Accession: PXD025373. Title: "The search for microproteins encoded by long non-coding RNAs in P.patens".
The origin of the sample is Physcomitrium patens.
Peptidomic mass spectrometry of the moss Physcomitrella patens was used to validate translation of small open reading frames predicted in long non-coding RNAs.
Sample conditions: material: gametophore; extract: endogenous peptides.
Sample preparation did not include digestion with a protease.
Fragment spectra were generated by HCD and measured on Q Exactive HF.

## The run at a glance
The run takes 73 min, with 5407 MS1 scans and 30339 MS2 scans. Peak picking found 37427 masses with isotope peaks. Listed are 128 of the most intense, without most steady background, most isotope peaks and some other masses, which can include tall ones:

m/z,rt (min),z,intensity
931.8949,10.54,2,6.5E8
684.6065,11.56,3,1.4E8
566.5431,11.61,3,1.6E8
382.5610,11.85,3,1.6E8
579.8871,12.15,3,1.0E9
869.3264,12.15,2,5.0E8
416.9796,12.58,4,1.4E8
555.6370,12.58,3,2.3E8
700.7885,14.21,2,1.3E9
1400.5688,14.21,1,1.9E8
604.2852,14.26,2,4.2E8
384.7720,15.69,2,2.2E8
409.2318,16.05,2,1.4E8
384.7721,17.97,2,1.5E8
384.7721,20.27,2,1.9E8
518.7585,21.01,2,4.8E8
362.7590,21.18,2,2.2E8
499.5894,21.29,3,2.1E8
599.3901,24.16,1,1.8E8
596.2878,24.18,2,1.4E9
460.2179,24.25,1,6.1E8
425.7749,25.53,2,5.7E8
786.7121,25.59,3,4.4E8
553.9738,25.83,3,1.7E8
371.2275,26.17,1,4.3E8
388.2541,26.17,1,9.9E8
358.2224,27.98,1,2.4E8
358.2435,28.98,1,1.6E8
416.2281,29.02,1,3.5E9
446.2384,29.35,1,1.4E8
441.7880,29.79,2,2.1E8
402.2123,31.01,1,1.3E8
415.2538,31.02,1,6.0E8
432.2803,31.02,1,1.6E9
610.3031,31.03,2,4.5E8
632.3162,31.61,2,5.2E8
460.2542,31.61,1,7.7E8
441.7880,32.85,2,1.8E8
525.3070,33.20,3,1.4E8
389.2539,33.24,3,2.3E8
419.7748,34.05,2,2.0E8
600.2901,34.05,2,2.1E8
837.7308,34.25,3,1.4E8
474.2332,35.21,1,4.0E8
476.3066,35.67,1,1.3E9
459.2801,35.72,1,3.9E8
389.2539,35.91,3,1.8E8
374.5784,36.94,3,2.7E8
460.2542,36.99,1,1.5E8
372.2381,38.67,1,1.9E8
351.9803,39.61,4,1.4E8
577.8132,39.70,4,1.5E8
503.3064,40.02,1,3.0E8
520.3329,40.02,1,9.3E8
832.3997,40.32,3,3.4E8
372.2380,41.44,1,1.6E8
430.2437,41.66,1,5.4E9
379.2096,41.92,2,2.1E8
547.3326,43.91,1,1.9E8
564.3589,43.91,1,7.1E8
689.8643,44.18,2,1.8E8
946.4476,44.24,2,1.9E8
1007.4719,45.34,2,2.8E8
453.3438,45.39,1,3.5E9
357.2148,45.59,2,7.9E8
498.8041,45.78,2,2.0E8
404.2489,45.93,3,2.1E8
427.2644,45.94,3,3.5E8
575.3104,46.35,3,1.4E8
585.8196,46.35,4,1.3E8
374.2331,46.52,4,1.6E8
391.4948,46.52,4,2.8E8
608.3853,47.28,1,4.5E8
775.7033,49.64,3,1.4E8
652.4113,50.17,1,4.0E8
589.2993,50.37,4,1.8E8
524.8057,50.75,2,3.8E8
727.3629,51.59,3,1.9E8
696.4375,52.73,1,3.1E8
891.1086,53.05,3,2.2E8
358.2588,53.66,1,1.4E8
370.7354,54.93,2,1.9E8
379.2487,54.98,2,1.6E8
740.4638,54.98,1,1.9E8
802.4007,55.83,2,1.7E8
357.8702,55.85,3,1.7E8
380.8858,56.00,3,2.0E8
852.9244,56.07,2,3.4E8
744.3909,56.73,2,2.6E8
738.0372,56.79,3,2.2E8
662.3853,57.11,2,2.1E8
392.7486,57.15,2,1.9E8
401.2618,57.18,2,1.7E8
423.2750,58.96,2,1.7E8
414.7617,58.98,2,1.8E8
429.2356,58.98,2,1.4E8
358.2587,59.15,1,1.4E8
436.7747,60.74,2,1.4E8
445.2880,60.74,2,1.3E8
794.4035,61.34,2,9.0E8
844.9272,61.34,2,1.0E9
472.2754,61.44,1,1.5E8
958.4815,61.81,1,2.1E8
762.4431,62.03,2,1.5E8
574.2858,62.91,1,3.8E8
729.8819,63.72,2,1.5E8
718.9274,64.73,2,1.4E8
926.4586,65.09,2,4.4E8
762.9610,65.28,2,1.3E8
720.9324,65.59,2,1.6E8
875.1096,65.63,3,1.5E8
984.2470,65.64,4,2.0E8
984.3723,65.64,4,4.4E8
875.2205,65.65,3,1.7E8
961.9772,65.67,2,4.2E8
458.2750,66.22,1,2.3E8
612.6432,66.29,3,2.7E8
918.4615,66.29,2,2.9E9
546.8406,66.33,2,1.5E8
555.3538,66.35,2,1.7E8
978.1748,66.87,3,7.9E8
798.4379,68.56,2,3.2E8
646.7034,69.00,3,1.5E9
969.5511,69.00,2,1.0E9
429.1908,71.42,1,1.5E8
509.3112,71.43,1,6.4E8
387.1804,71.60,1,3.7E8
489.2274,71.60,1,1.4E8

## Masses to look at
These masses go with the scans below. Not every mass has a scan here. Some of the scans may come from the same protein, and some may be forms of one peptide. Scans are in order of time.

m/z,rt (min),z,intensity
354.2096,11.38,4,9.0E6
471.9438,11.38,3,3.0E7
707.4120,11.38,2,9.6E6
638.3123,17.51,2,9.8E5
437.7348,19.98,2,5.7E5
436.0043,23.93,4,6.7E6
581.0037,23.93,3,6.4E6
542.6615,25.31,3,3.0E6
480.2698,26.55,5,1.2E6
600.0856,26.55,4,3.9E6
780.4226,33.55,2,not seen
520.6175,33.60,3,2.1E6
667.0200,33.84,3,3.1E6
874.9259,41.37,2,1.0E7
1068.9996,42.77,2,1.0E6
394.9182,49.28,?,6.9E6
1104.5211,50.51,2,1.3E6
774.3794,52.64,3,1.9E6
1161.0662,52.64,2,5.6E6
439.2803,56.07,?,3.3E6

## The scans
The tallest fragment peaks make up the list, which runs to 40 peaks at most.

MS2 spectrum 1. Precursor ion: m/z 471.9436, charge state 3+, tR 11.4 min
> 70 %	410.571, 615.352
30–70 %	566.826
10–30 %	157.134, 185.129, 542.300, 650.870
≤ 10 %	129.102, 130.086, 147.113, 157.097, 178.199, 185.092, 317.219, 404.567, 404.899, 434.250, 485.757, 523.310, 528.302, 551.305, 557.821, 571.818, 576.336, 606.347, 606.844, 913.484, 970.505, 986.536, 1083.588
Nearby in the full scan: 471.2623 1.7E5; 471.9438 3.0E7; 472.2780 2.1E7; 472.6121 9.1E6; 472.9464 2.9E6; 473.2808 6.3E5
Call: LAPSANRKSTAGLK (near certain, 99%)
Source protein: PSI-K (LOC112280125, A0A2K1KU02)
What each peak is: [(147.113, "y1"), (317.219, "y3"), (576.336, "y6"), (523.310, "y10++"), (566.826, "y11++"), (615.352, "y12++"), (410.571, "y12+++"), (650.870, "y13++"), (434.250, "y13+++"), (185.129, "b2"), (129.102, "y1-H2O"), (130.086, "y1-NH3"), (557.821, "y11-H2O++"), (606.347, "y12-H2O++"), (606.844, "y12-NH3++"), (157.134, "a2"), (157.097, "internal PS-CO"), (185.092, "internal PS")]

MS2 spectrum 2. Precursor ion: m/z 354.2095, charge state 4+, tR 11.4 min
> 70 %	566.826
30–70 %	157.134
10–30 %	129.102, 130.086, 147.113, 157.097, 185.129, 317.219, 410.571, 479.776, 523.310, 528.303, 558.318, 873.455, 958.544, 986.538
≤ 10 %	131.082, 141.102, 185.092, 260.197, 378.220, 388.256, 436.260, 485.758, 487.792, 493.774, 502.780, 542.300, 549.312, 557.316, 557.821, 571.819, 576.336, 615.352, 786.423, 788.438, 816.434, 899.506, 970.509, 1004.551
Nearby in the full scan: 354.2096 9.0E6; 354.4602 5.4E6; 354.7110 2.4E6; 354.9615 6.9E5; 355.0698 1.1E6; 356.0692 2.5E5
The same neutral mass as scan 1, at another charge and at about the same time. Recurring here: that scan's b2, y1, y3, y6, y10++, y11++, y12++ and y12+++.
Call: LAPSANRKSTAGLK (near certain, 99%)
Source protein: PSI-K (LOC112280125, A0A2K1KU02)
What each peak is: [(147.113, "y1"), (260.197, "y2"), (317.219, "y3"), (388.256, "y4"), (576.336, "y6"), (487.792, "y9++"), (523.310, "y10++"), (566.826, "y11++"), (378.220, "y11+++"), (615.352, "y12++"), (410.571, "y12+++"), (185.129, "b2"), (549.312, "b11++"), (129.102, "y1-H2O"), (130.086, "y1-NH3"), (557.821, "y11-H2O++"), (157.134, "a2"), (157.097, "internal PS-CO"), (185.092, "internal PS"), (558.318, "y11-H2O++ 13C")]

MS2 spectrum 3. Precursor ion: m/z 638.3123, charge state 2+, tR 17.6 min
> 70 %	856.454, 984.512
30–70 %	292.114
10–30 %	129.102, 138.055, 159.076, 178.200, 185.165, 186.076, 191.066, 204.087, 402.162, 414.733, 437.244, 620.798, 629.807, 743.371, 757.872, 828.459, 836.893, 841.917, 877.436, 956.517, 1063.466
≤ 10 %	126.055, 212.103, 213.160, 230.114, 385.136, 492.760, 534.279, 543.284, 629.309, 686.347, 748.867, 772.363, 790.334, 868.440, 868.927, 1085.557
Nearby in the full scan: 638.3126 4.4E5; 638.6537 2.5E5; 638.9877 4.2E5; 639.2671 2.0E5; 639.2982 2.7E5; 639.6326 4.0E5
Call: LVDRDSGLQTGD (near certain, 99%)
Source protein: PSI-K (LOC112280125, A0A2K1KU02)
What each peak is: [(191.066, "y2"), (292.114, "y3"), (1063.466, "y10"), (213.160, "b2"), (686.347, "b6"), (743.371, "b7"), (856.454, "b8"), (984.512, "b9"), (492.760, "b9++"), (1085.557, "b10"), (543.284, "b10++"), (402.162, "y4-H2O"), (534.279, "b10-H2O++"), (185.165, "a2"), (828.459, "a8"), (956.517, "a9"), (629.309, "precursor-H2O++"), (159.076, "internal TG"), (212.103, "internal QT-H2O"), (230.114, "internal QT"), (629.807, "precursor-H2O++ 13C")]

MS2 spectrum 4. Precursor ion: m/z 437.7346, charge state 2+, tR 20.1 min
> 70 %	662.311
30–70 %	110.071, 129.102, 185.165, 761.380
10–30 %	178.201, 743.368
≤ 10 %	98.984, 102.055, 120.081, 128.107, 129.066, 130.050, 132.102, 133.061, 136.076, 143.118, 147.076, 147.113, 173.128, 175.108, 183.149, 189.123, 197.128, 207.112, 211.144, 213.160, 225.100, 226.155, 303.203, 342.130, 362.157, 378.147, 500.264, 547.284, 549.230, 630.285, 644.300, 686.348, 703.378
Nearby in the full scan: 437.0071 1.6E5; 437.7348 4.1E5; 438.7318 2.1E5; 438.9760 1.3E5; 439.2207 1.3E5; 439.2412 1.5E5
Compared with scan 3, the neutral mass is about 401.16 Da lighter. The peaks in common include that scan's b2, b6 and b7. Moved by the same mass: scan 3's y10 to 662.311 (y6 here).
Call: LVDRDSGL (very likely, 95%)
Source protein: PSI-K (LOC112280125, A0A2K1KU02)
What each peak is: [(132.102, "y1"), (189.123, "y2"), (547.284, "y5"), (662.311, "y6"), (761.380, "y7"), (213.160, "b2"), (686.348, "b6"), (743.368, "b7"), (644.300, "y6-H2O"), (185.165, "a2")]

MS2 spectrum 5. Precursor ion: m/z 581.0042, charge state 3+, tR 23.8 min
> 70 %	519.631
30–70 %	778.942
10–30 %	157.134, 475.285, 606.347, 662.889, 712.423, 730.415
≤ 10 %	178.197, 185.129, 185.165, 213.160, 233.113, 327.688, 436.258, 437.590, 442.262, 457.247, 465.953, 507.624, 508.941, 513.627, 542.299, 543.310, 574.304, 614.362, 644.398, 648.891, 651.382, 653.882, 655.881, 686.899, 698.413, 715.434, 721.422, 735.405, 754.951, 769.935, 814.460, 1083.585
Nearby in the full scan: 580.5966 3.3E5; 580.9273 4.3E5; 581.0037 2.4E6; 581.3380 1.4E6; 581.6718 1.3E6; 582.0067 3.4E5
Compared with scan 1, the neutral mass is about 327.18 Da heavier. The peaks in common include scan 1's b2. Shifted by that mass, divided by the ion's charge: that scan's y3 to 644.398 (y6 here), y10++ to 686.899 (y13++ here), y11++ to 730.415 (y14++ here), y12++ to 778.942 (y15++ here), y12+++ to 519.631 (y15+++ here).
Call: LAPSANRKSTAGLKLVD (near certain, 99%)
Source protein: PSI-K (LOC112280125, A0A2K1KU02)
What each peak is: [(233.113, "y2"), (644.398, "y6"), (715.434, "y7"), (651.382, "y12++"), (686.899, "y13++"), (730.415, "y14++"), (778.942, "y15++"), (519.631, "y15+++"), (814.460, "y16++"), (543.310, "y16+++"), (185.129, "b2"), (698.413, "b14++"), (754.951, "b15++"), (769.935, "y15-H2O++"), (157.134, "a2")]

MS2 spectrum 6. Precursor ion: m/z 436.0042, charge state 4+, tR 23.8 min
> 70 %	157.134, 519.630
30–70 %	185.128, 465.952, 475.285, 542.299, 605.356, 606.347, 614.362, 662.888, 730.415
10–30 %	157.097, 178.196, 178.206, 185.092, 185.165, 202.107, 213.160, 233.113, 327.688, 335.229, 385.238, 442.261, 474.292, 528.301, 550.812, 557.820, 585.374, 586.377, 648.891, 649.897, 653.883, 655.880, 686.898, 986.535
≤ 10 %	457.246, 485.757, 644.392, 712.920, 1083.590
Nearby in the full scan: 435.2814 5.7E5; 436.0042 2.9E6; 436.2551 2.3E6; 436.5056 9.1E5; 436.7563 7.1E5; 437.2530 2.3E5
Same neutral mass as scan 5, in a different charge state and at about the same time. Shared peaks include that scan's b2, y2, y6, y13++, y14++ and y15+++.
Call: LAPSANRKSTAGLKLVD (very likely, 90%)
Source protein: PSI-K (LOC112280125, A0A2K1KU02)
What each peak is: [(233.113, "y2"), (474.292, "y4"), (644.392, "y6"), (686.898, "y13++"), (730.415, "y14++"), (519.630, "y15+++"), (185.128, "b2"), (157.134, "a2")]

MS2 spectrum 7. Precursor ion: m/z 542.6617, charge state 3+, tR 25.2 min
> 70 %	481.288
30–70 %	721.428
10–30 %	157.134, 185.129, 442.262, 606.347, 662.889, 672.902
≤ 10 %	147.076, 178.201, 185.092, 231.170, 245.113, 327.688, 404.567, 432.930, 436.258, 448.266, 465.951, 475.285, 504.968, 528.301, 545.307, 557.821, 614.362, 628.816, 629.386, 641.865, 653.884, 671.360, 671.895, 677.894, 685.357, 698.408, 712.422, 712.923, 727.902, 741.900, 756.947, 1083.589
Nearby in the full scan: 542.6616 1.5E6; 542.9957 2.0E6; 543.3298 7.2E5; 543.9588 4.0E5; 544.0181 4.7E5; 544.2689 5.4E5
Against scan 6, this peptide measures about 115.02 Da lighter. The peaks in common include scan 6's b2. Shifted by that mass, divided by the ion's charge: that scan's y13++ to 629.386 (y12++ here), y14++ to 672.902 (y13++ here), y15+++ to 481.288 (y14+++ here).
Call: LAPSANRKSTAGLKLV (very likely, 90%)
Source protein: PSI-K (LOC112280125, A0A2K1KU02)
What each peak is: [(231.170, "y2"), (629.386, "y12++"), (672.902, "y13++"), (721.428, "y14++"), (481.288, "y14+++"), (756.947, "y15++"), (504.968, "y15+++"), (185.129, "b2"), (698.408, "b14++"), (712.422, "y14-H2O++"), (157.134, "a2"), (712.923, "y14-H2O++ 13C")]

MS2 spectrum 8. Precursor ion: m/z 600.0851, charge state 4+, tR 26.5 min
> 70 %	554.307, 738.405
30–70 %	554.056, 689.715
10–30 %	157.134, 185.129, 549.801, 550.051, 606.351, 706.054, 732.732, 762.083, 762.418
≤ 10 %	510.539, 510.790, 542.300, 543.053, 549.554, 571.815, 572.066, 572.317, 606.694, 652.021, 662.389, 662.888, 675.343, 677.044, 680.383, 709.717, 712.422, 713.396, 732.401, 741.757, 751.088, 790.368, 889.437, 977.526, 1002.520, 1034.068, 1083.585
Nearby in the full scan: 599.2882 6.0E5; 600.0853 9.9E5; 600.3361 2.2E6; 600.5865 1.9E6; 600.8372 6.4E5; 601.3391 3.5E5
Against scan 5, the neutral mass is about 656.32 Da heavier. Recurring here: that scan's b2. Moved by the same mass, divided by the ion's charge: scan 5's y2 to 889.437 (y8 here), y15+++ to 738.405 (y21+++ here), y16+++ to 762.083 (y22+++ here).
Call: LAPSANRKSTAGLKLVDRDSGLQ (very likely, 90%)
Source protein: PSI-K (LOC112280125, A0A2K1KU02)
What each peak is: [(675.343, "y6"), (790.368, "y7"), (889.437, "y8"), (1002.520, "y9"), (677.044, "y19+++"), (706.054, "y20+++"), (738.405, "y21+++"), (554.056, "y21++++"), (762.083, "y22+++"), (571.815, "y22++++"), (185.129, "b2"), (713.396, "b21+++"), (751.088, "b22+++"), (157.134, "a2"), (554.307, "y21++++ 13C"), (572.066, "y22++++ 13C"), (572.317, "y22++++ 13C2"), (762.418, "y22+++ 13C")]

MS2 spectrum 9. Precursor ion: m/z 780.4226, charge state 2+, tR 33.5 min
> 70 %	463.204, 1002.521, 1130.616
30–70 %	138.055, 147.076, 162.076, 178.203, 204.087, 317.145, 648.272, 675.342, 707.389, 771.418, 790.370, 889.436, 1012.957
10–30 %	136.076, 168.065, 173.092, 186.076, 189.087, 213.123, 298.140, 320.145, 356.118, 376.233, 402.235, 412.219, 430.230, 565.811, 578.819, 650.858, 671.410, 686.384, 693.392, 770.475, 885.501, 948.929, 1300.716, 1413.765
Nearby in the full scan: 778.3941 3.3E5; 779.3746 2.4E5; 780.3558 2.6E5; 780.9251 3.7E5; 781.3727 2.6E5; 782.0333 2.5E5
Compared with scan 8, this peptide measures about 837.48 Da lighter. Shared peaks include that scan's y6, y7, y8 and y9.
Call: STAGLKLVDRDSGLQ (near certain, 99%)
Source protein: PSI-K (LOC112280125, A0A2K1KU02)
What each peak is: [(147.076, "y1"), (675.342, "y6"), (790.370, "y7"), (889.436, "y8"), (1002.521, "y9"), (1130.616, "y10"), (565.811, "y10++"), (1300.716, "y12"), (686.384, "y13++"), (189.087, "b2"), (317.145, "b4"), (430.230, "b5"), (671.410, "b7"), (770.475, "b8"), (885.501, "b9"), (578.819, "b11++"), (1413.765, "b14"), (707.389, "b14++"), (412.219, "b5-H2O"), (402.235, "a5"), (771.418, "precursor-H2O++"), (173.092, "internal TA")]

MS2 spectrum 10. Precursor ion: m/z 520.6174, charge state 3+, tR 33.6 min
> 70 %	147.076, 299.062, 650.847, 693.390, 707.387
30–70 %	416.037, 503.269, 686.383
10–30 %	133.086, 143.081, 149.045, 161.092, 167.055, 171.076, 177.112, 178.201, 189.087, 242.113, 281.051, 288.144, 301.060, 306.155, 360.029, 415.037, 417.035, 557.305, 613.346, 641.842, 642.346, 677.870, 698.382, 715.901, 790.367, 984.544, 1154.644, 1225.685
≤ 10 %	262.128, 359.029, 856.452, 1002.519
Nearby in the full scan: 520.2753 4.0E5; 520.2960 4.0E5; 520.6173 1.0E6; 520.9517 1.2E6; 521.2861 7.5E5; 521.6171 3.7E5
Same neutral mass as scan 9, in a different charge state and at about the same time. Recurring here: that scan's b2, b14++, y1, y7, y9 and y13++.
Call: STAGLKLVDRDSGLQ (very likely, 90%)
Source protein: PSI-K (LOC112280125, A0A2K1KU02)
What each peak is: [(147.076, "y1"), (790.367, "y7"), (1002.519, "y9"), (686.383, "y13++"), (189.087, "b2"), (650.847, "b13++"), (707.387, "b14++"), (1225.685, "y11-H2O"), (613.346, "y11-H2O++"), (677.870, "y13-NH3++"), (171.076, "b2-H2O"), (242.113, "b3-H2O"), (641.842, "b13-H2O++"), (698.382, "b14-H2O++"), (161.092, "a2"), (642.346, "b13-H2O++ 13C")]

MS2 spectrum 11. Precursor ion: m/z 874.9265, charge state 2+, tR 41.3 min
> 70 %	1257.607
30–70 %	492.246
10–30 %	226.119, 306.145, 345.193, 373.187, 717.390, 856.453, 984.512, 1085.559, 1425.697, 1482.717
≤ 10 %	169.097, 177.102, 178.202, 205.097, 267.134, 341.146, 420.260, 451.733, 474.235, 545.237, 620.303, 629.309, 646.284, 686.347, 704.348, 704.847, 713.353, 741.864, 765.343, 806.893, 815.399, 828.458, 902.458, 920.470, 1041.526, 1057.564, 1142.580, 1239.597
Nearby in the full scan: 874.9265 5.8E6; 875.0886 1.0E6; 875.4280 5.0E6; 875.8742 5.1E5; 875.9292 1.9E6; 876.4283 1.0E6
Compared with scan 3, this peptide measures about 473.23 Da heavier. Shared peaks include that scan's b6, b8, b9 and b10. Shifted by that mass: scan 3's y3 to 765.343 (y8 here).
Call: LVDRDSGLQTGDPAGFT (near certain, 99%)
Source protein: PSI-K (LOC112280125, A0A2K1KU02)
What each peak is: [(267.134, "y2"), (492.246, "y5"), (765.343, "y8"), (686.347, "b6"), (856.453, "b8"), (984.512, "b9"), (1085.559, "b10"), (1142.580, "b11"), (1257.607, "b12"), (629.309, "b12++"), (1425.697, "b14"), (713.353, "b14++"), (1482.717, "b15"), (741.864, "b15++"), (815.399, "b16++"), (306.145, "y3-H2O"), (474.235, "y5-H2O"), (646.284, "y7-H2O"), (1239.597, "b12-H2O"), (620.303, "b12-H2O++"), (704.348, "b14-H2O++"), (828.458, "a8"), (1057.564, "a10"), (169.097, "internal PA"), (177.102, "internal GF-CO"), (205.097, "internal GF"), (226.119, "internal PAG"), (341.146, "internal GDPA"), (373.187, "internal PAGF"), (704.847, "b14-H2O++ 13C")]

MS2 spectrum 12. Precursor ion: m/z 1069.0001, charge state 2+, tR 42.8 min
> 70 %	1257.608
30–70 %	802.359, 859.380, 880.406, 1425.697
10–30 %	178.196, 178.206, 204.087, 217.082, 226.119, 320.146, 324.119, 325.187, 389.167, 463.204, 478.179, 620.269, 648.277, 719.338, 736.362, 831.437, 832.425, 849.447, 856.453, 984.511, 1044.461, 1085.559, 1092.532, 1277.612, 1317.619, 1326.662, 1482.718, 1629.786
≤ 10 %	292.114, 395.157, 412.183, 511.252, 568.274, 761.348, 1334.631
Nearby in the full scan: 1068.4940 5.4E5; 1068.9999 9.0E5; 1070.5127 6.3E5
Relative to scan 11, this peptide measures about 388.15 Da heavier. Shared peaks include that scan's b8, b9, b10, b12, b14 and b15. Moved by the same mass: scan 11's y5 to 880.406 (y9 here).
Call: LVDRDSGLQTGDPAGFTATDT (very likely, 90%)
Source protein: PSI-K (LOC112280125, A0A2K1KU02)
What each peak is: [(880.406, "y9"), (856.453, "b8"), (984.511, "b9"), (1085.559, "b10"), (1257.608, "b12"), (1425.697, "b14"), (1482.718, "b15"), (1629.786, "b16"), (217.082, "y2-H2O"), (389.167, "y4-H2O")]
Looks chimeric with: QPDAPQVIDQGQGPGGIADSGE [z=2] - b2 226.119, y3 292.114, b4 412.183, y5 478.179, b7 736.362, y9 802.359, b8 849.447, y10 859.380, y12 1044.461, b10 1092.532, b12 1277.612, b13 1334.631

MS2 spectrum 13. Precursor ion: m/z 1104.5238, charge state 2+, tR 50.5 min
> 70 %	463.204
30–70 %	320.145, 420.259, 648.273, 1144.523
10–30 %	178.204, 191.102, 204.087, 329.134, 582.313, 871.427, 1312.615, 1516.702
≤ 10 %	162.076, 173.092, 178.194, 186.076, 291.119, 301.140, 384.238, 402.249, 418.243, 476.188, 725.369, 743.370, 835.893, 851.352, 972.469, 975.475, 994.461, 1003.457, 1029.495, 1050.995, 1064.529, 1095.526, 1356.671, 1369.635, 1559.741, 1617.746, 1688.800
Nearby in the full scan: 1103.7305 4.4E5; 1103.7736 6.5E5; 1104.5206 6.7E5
Call: VDRDSGLQTGDPAGFTATDTLA (near certain, 99%)
Source protein: PSI-K (LOC112280125, A0A2K1KU02)
What each peak is: [(1064.529, "y11"), (743.370, "b7"), (871.427, "b8"), (972.469, "b9"), (1029.495, "b10"), (1144.523, "b11"), (1312.615, "b13"), (1369.635, "b14"), (1516.702, "b15"), (1617.746, "b16"), (1688.800, "b17"), (1003.457, "b20++"), (835.893, "b17-H2O++"), (994.461, "b20-H2O++"), (1050.995, "b21-H2O++"), (1095.526, "precursor-H2O++")]

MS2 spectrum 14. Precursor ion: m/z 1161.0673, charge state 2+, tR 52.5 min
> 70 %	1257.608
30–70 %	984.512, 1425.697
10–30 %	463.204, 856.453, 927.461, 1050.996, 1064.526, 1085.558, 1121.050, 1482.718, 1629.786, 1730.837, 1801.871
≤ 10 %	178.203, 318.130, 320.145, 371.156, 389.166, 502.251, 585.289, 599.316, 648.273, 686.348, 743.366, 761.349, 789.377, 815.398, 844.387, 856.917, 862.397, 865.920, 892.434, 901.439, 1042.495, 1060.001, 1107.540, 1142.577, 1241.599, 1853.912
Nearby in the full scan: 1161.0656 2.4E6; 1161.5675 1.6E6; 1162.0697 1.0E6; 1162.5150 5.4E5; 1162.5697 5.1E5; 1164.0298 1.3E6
Against scan 13, this peptide measures about 113.09 Da heavier. The peaks in common include scan 13's y11. Moved by the same mass: scan 13's b7 to 856.453 (b8 here), b8 to 984.512 (b9 here), b9 to 1085.558 (b10 here), b10 to 1142.577 (b11 here), b11 to 1257.608 (b12 here).
Call: LVDRDSGLQTGDPAGFTATDTLA (near certain, 99%)
Source protein: PSI-K (LOC112280125, A0A2K1KU02)
What each peak is: [(1064.526, "y11"), (599.316, "b5"), (686.348, "b6"), (743.366, "b7"), (856.453, "b8"), (984.512, "b9"), (1085.558, "b10"), (1142.577, "b11"), (1257.608, "b12"), (1425.697, "b14"), (1482.718, "b15"), (1629.786, "b16"), (815.398, "b16++"), (1730.837, "b17"), (865.920, "b17++"), (1801.871, "b18"), (901.439, "b18++"), (1060.001, "b21++"), (502.251, "y5-H2O"), (856.917, "b17-H2O++"), (892.434, "b18-H2O++"), (1050.996, "b21-H2O++"), (1107.540, "b22-H2O++"), (318.130, "internal TDT"), (371.156, "internal TGDP"), (389.166, "internal TATD")]

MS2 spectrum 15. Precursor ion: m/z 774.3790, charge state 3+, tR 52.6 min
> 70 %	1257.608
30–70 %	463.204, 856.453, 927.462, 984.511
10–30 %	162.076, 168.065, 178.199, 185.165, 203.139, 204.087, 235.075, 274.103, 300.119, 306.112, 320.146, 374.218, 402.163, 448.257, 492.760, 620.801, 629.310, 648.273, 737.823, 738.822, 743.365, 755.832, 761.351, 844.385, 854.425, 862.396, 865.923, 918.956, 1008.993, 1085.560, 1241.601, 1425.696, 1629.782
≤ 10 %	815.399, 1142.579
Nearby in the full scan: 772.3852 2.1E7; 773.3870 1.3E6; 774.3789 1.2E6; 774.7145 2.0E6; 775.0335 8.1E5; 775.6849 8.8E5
The same neutral mass as scan 14, at another charge and at about the same time. The peaks in common include that scan's b9, b10, b11, b12, b14, b16, b16++ and b17++.
Call: LVDRDSGLQTGDPAGFTATDTLA (very likely, 90%)
Source protein: PSI-K (LOC112280125, A0A2K1KU02)
What each peak is: [(203.139, "y2"), (743.365, "b7"), (856.453, "b8"), (984.511, "b9"), (492.760, "b9++"), (1085.560, "b10"), (1142.579, "b11"), (1257.608, "b12"), (629.310, "b12++"), (1425.696, "b14"), (1629.782, "b16"), (815.399, "b16++"), (865.923, "b17++"), (620.801, "b12-NH3++"), (185.165, "a2"), (274.103, "internal TGD"), (402.163, "internal QTGD")]

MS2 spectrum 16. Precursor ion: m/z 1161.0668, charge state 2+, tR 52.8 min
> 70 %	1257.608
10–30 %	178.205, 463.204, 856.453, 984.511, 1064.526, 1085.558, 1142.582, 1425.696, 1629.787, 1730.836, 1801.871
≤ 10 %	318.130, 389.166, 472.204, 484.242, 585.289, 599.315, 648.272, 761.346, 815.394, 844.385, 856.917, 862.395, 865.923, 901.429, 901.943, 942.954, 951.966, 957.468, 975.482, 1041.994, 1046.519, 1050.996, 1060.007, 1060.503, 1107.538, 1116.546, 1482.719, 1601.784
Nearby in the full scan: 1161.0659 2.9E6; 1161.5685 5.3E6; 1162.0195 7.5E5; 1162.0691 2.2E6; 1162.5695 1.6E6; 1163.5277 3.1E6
Same precursor as scan 14 and at about the same time. The peaks in common include that scan's b15, b16, b16++, b17, b17++, b18, b21++ and y11.
Call: LVDRDSGLQTGDPAGFTATDTLA (near certain, 99%)
Source protein: PSI-K (LOC112280125, A0A2K1KU02)
What each peak is: [(1064.526, "y11"), (599.315, "b5"), (856.453, "b8"), (984.511, "b9"), (1085.558, "b10"), (1142.582, "b11"), (1257.608, "b12"), (1425.696, "b14"), (1482.719, "b15"), (1629.787, "b16"), (815.394, "b16++"), (1730.836, "b17"), (865.923, "b17++"), (1801.871, "b18"), (951.966, "b19++"), (1060.007, "b21++"), (1116.546, "b22++"), (1046.519, "y11-H2O"), (856.917, "b17-H2O++"), (942.954, "b19-H2O++"), (1050.996, "b21-H2O++"), (1107.538, "b22-H2O++"), (1601.784, "a16"), (318.130, "internal TDT"), (389.166, "internal TATD"), (1060.503, "b21++ 13C")]

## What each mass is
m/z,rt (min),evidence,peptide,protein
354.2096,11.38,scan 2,LAPSANRKSTAGLK,PSI-K (A0A2K1KU02)
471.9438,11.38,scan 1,LAPSANRKSTAGLK,PSI-K (A0A2K1KU02)
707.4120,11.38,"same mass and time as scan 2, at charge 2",LAPSANRKSTAGLK,PSI-K (A0A2K1KU02)
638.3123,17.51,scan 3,LVDRDSGLQTGD,PSI-K (A0A2K1KU02)
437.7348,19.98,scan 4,LVDRDSGL,PSI-K (A0A2K1KU02)
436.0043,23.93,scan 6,LAPSANRKSTAGLKLVD,PSI-K (A0A2K1KU02)
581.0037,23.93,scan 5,LAPSANRKSTAGLKLVD,PSI-K (A0A2K1KU02)
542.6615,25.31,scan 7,LAPSANRKSTAGLKLV,PSI-K (A0A2K1KU02)
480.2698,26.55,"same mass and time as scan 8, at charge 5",LAPSANRKSTAGLKLVDRDSGLQ,PSI-K (A0A2K1KU02)
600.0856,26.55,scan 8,LAPSANRKSTAGLKLVDRDSGLQ,PSI-K (A0A2K1KU02)
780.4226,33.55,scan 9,STAGLKLVDRDSGLQ,PSI-K (A0A2K1KU02)
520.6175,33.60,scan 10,STAGLKLVDRDSGLQ,PSI-K (A0A2K1KU02)
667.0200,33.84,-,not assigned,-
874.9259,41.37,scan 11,LVDRDSGLQTGDPAGFT,PSI-K (A0A2K1KU02)
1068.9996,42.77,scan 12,LVDRDSGLQTGDPAGFTATDT,PSI-K (A0A2K1KU02)
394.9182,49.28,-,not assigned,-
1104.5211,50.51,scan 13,VDRDSGLQTGDPAGFTATDTLA,PSI-K (A0A2K1KU02)
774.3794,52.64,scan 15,LVDRDSGLQTGDPAGFTATDTLA,PSI-K (A0A2K1KU02)
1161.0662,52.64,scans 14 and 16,LVDRDSGLQTGDPAGFTATDTLA,PSI-K (A0A2K1KU02)
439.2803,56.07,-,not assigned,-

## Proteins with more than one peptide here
- Scans 1, 2, 3, 4, 5, 6, 7, 8, 9, 10, 11, 12, 13, 14, 15 and 16: 11 peptides of PSI-K (LOC112280125, A0A2K1KU02). These scans cover residues 74-110 of its 132 residues.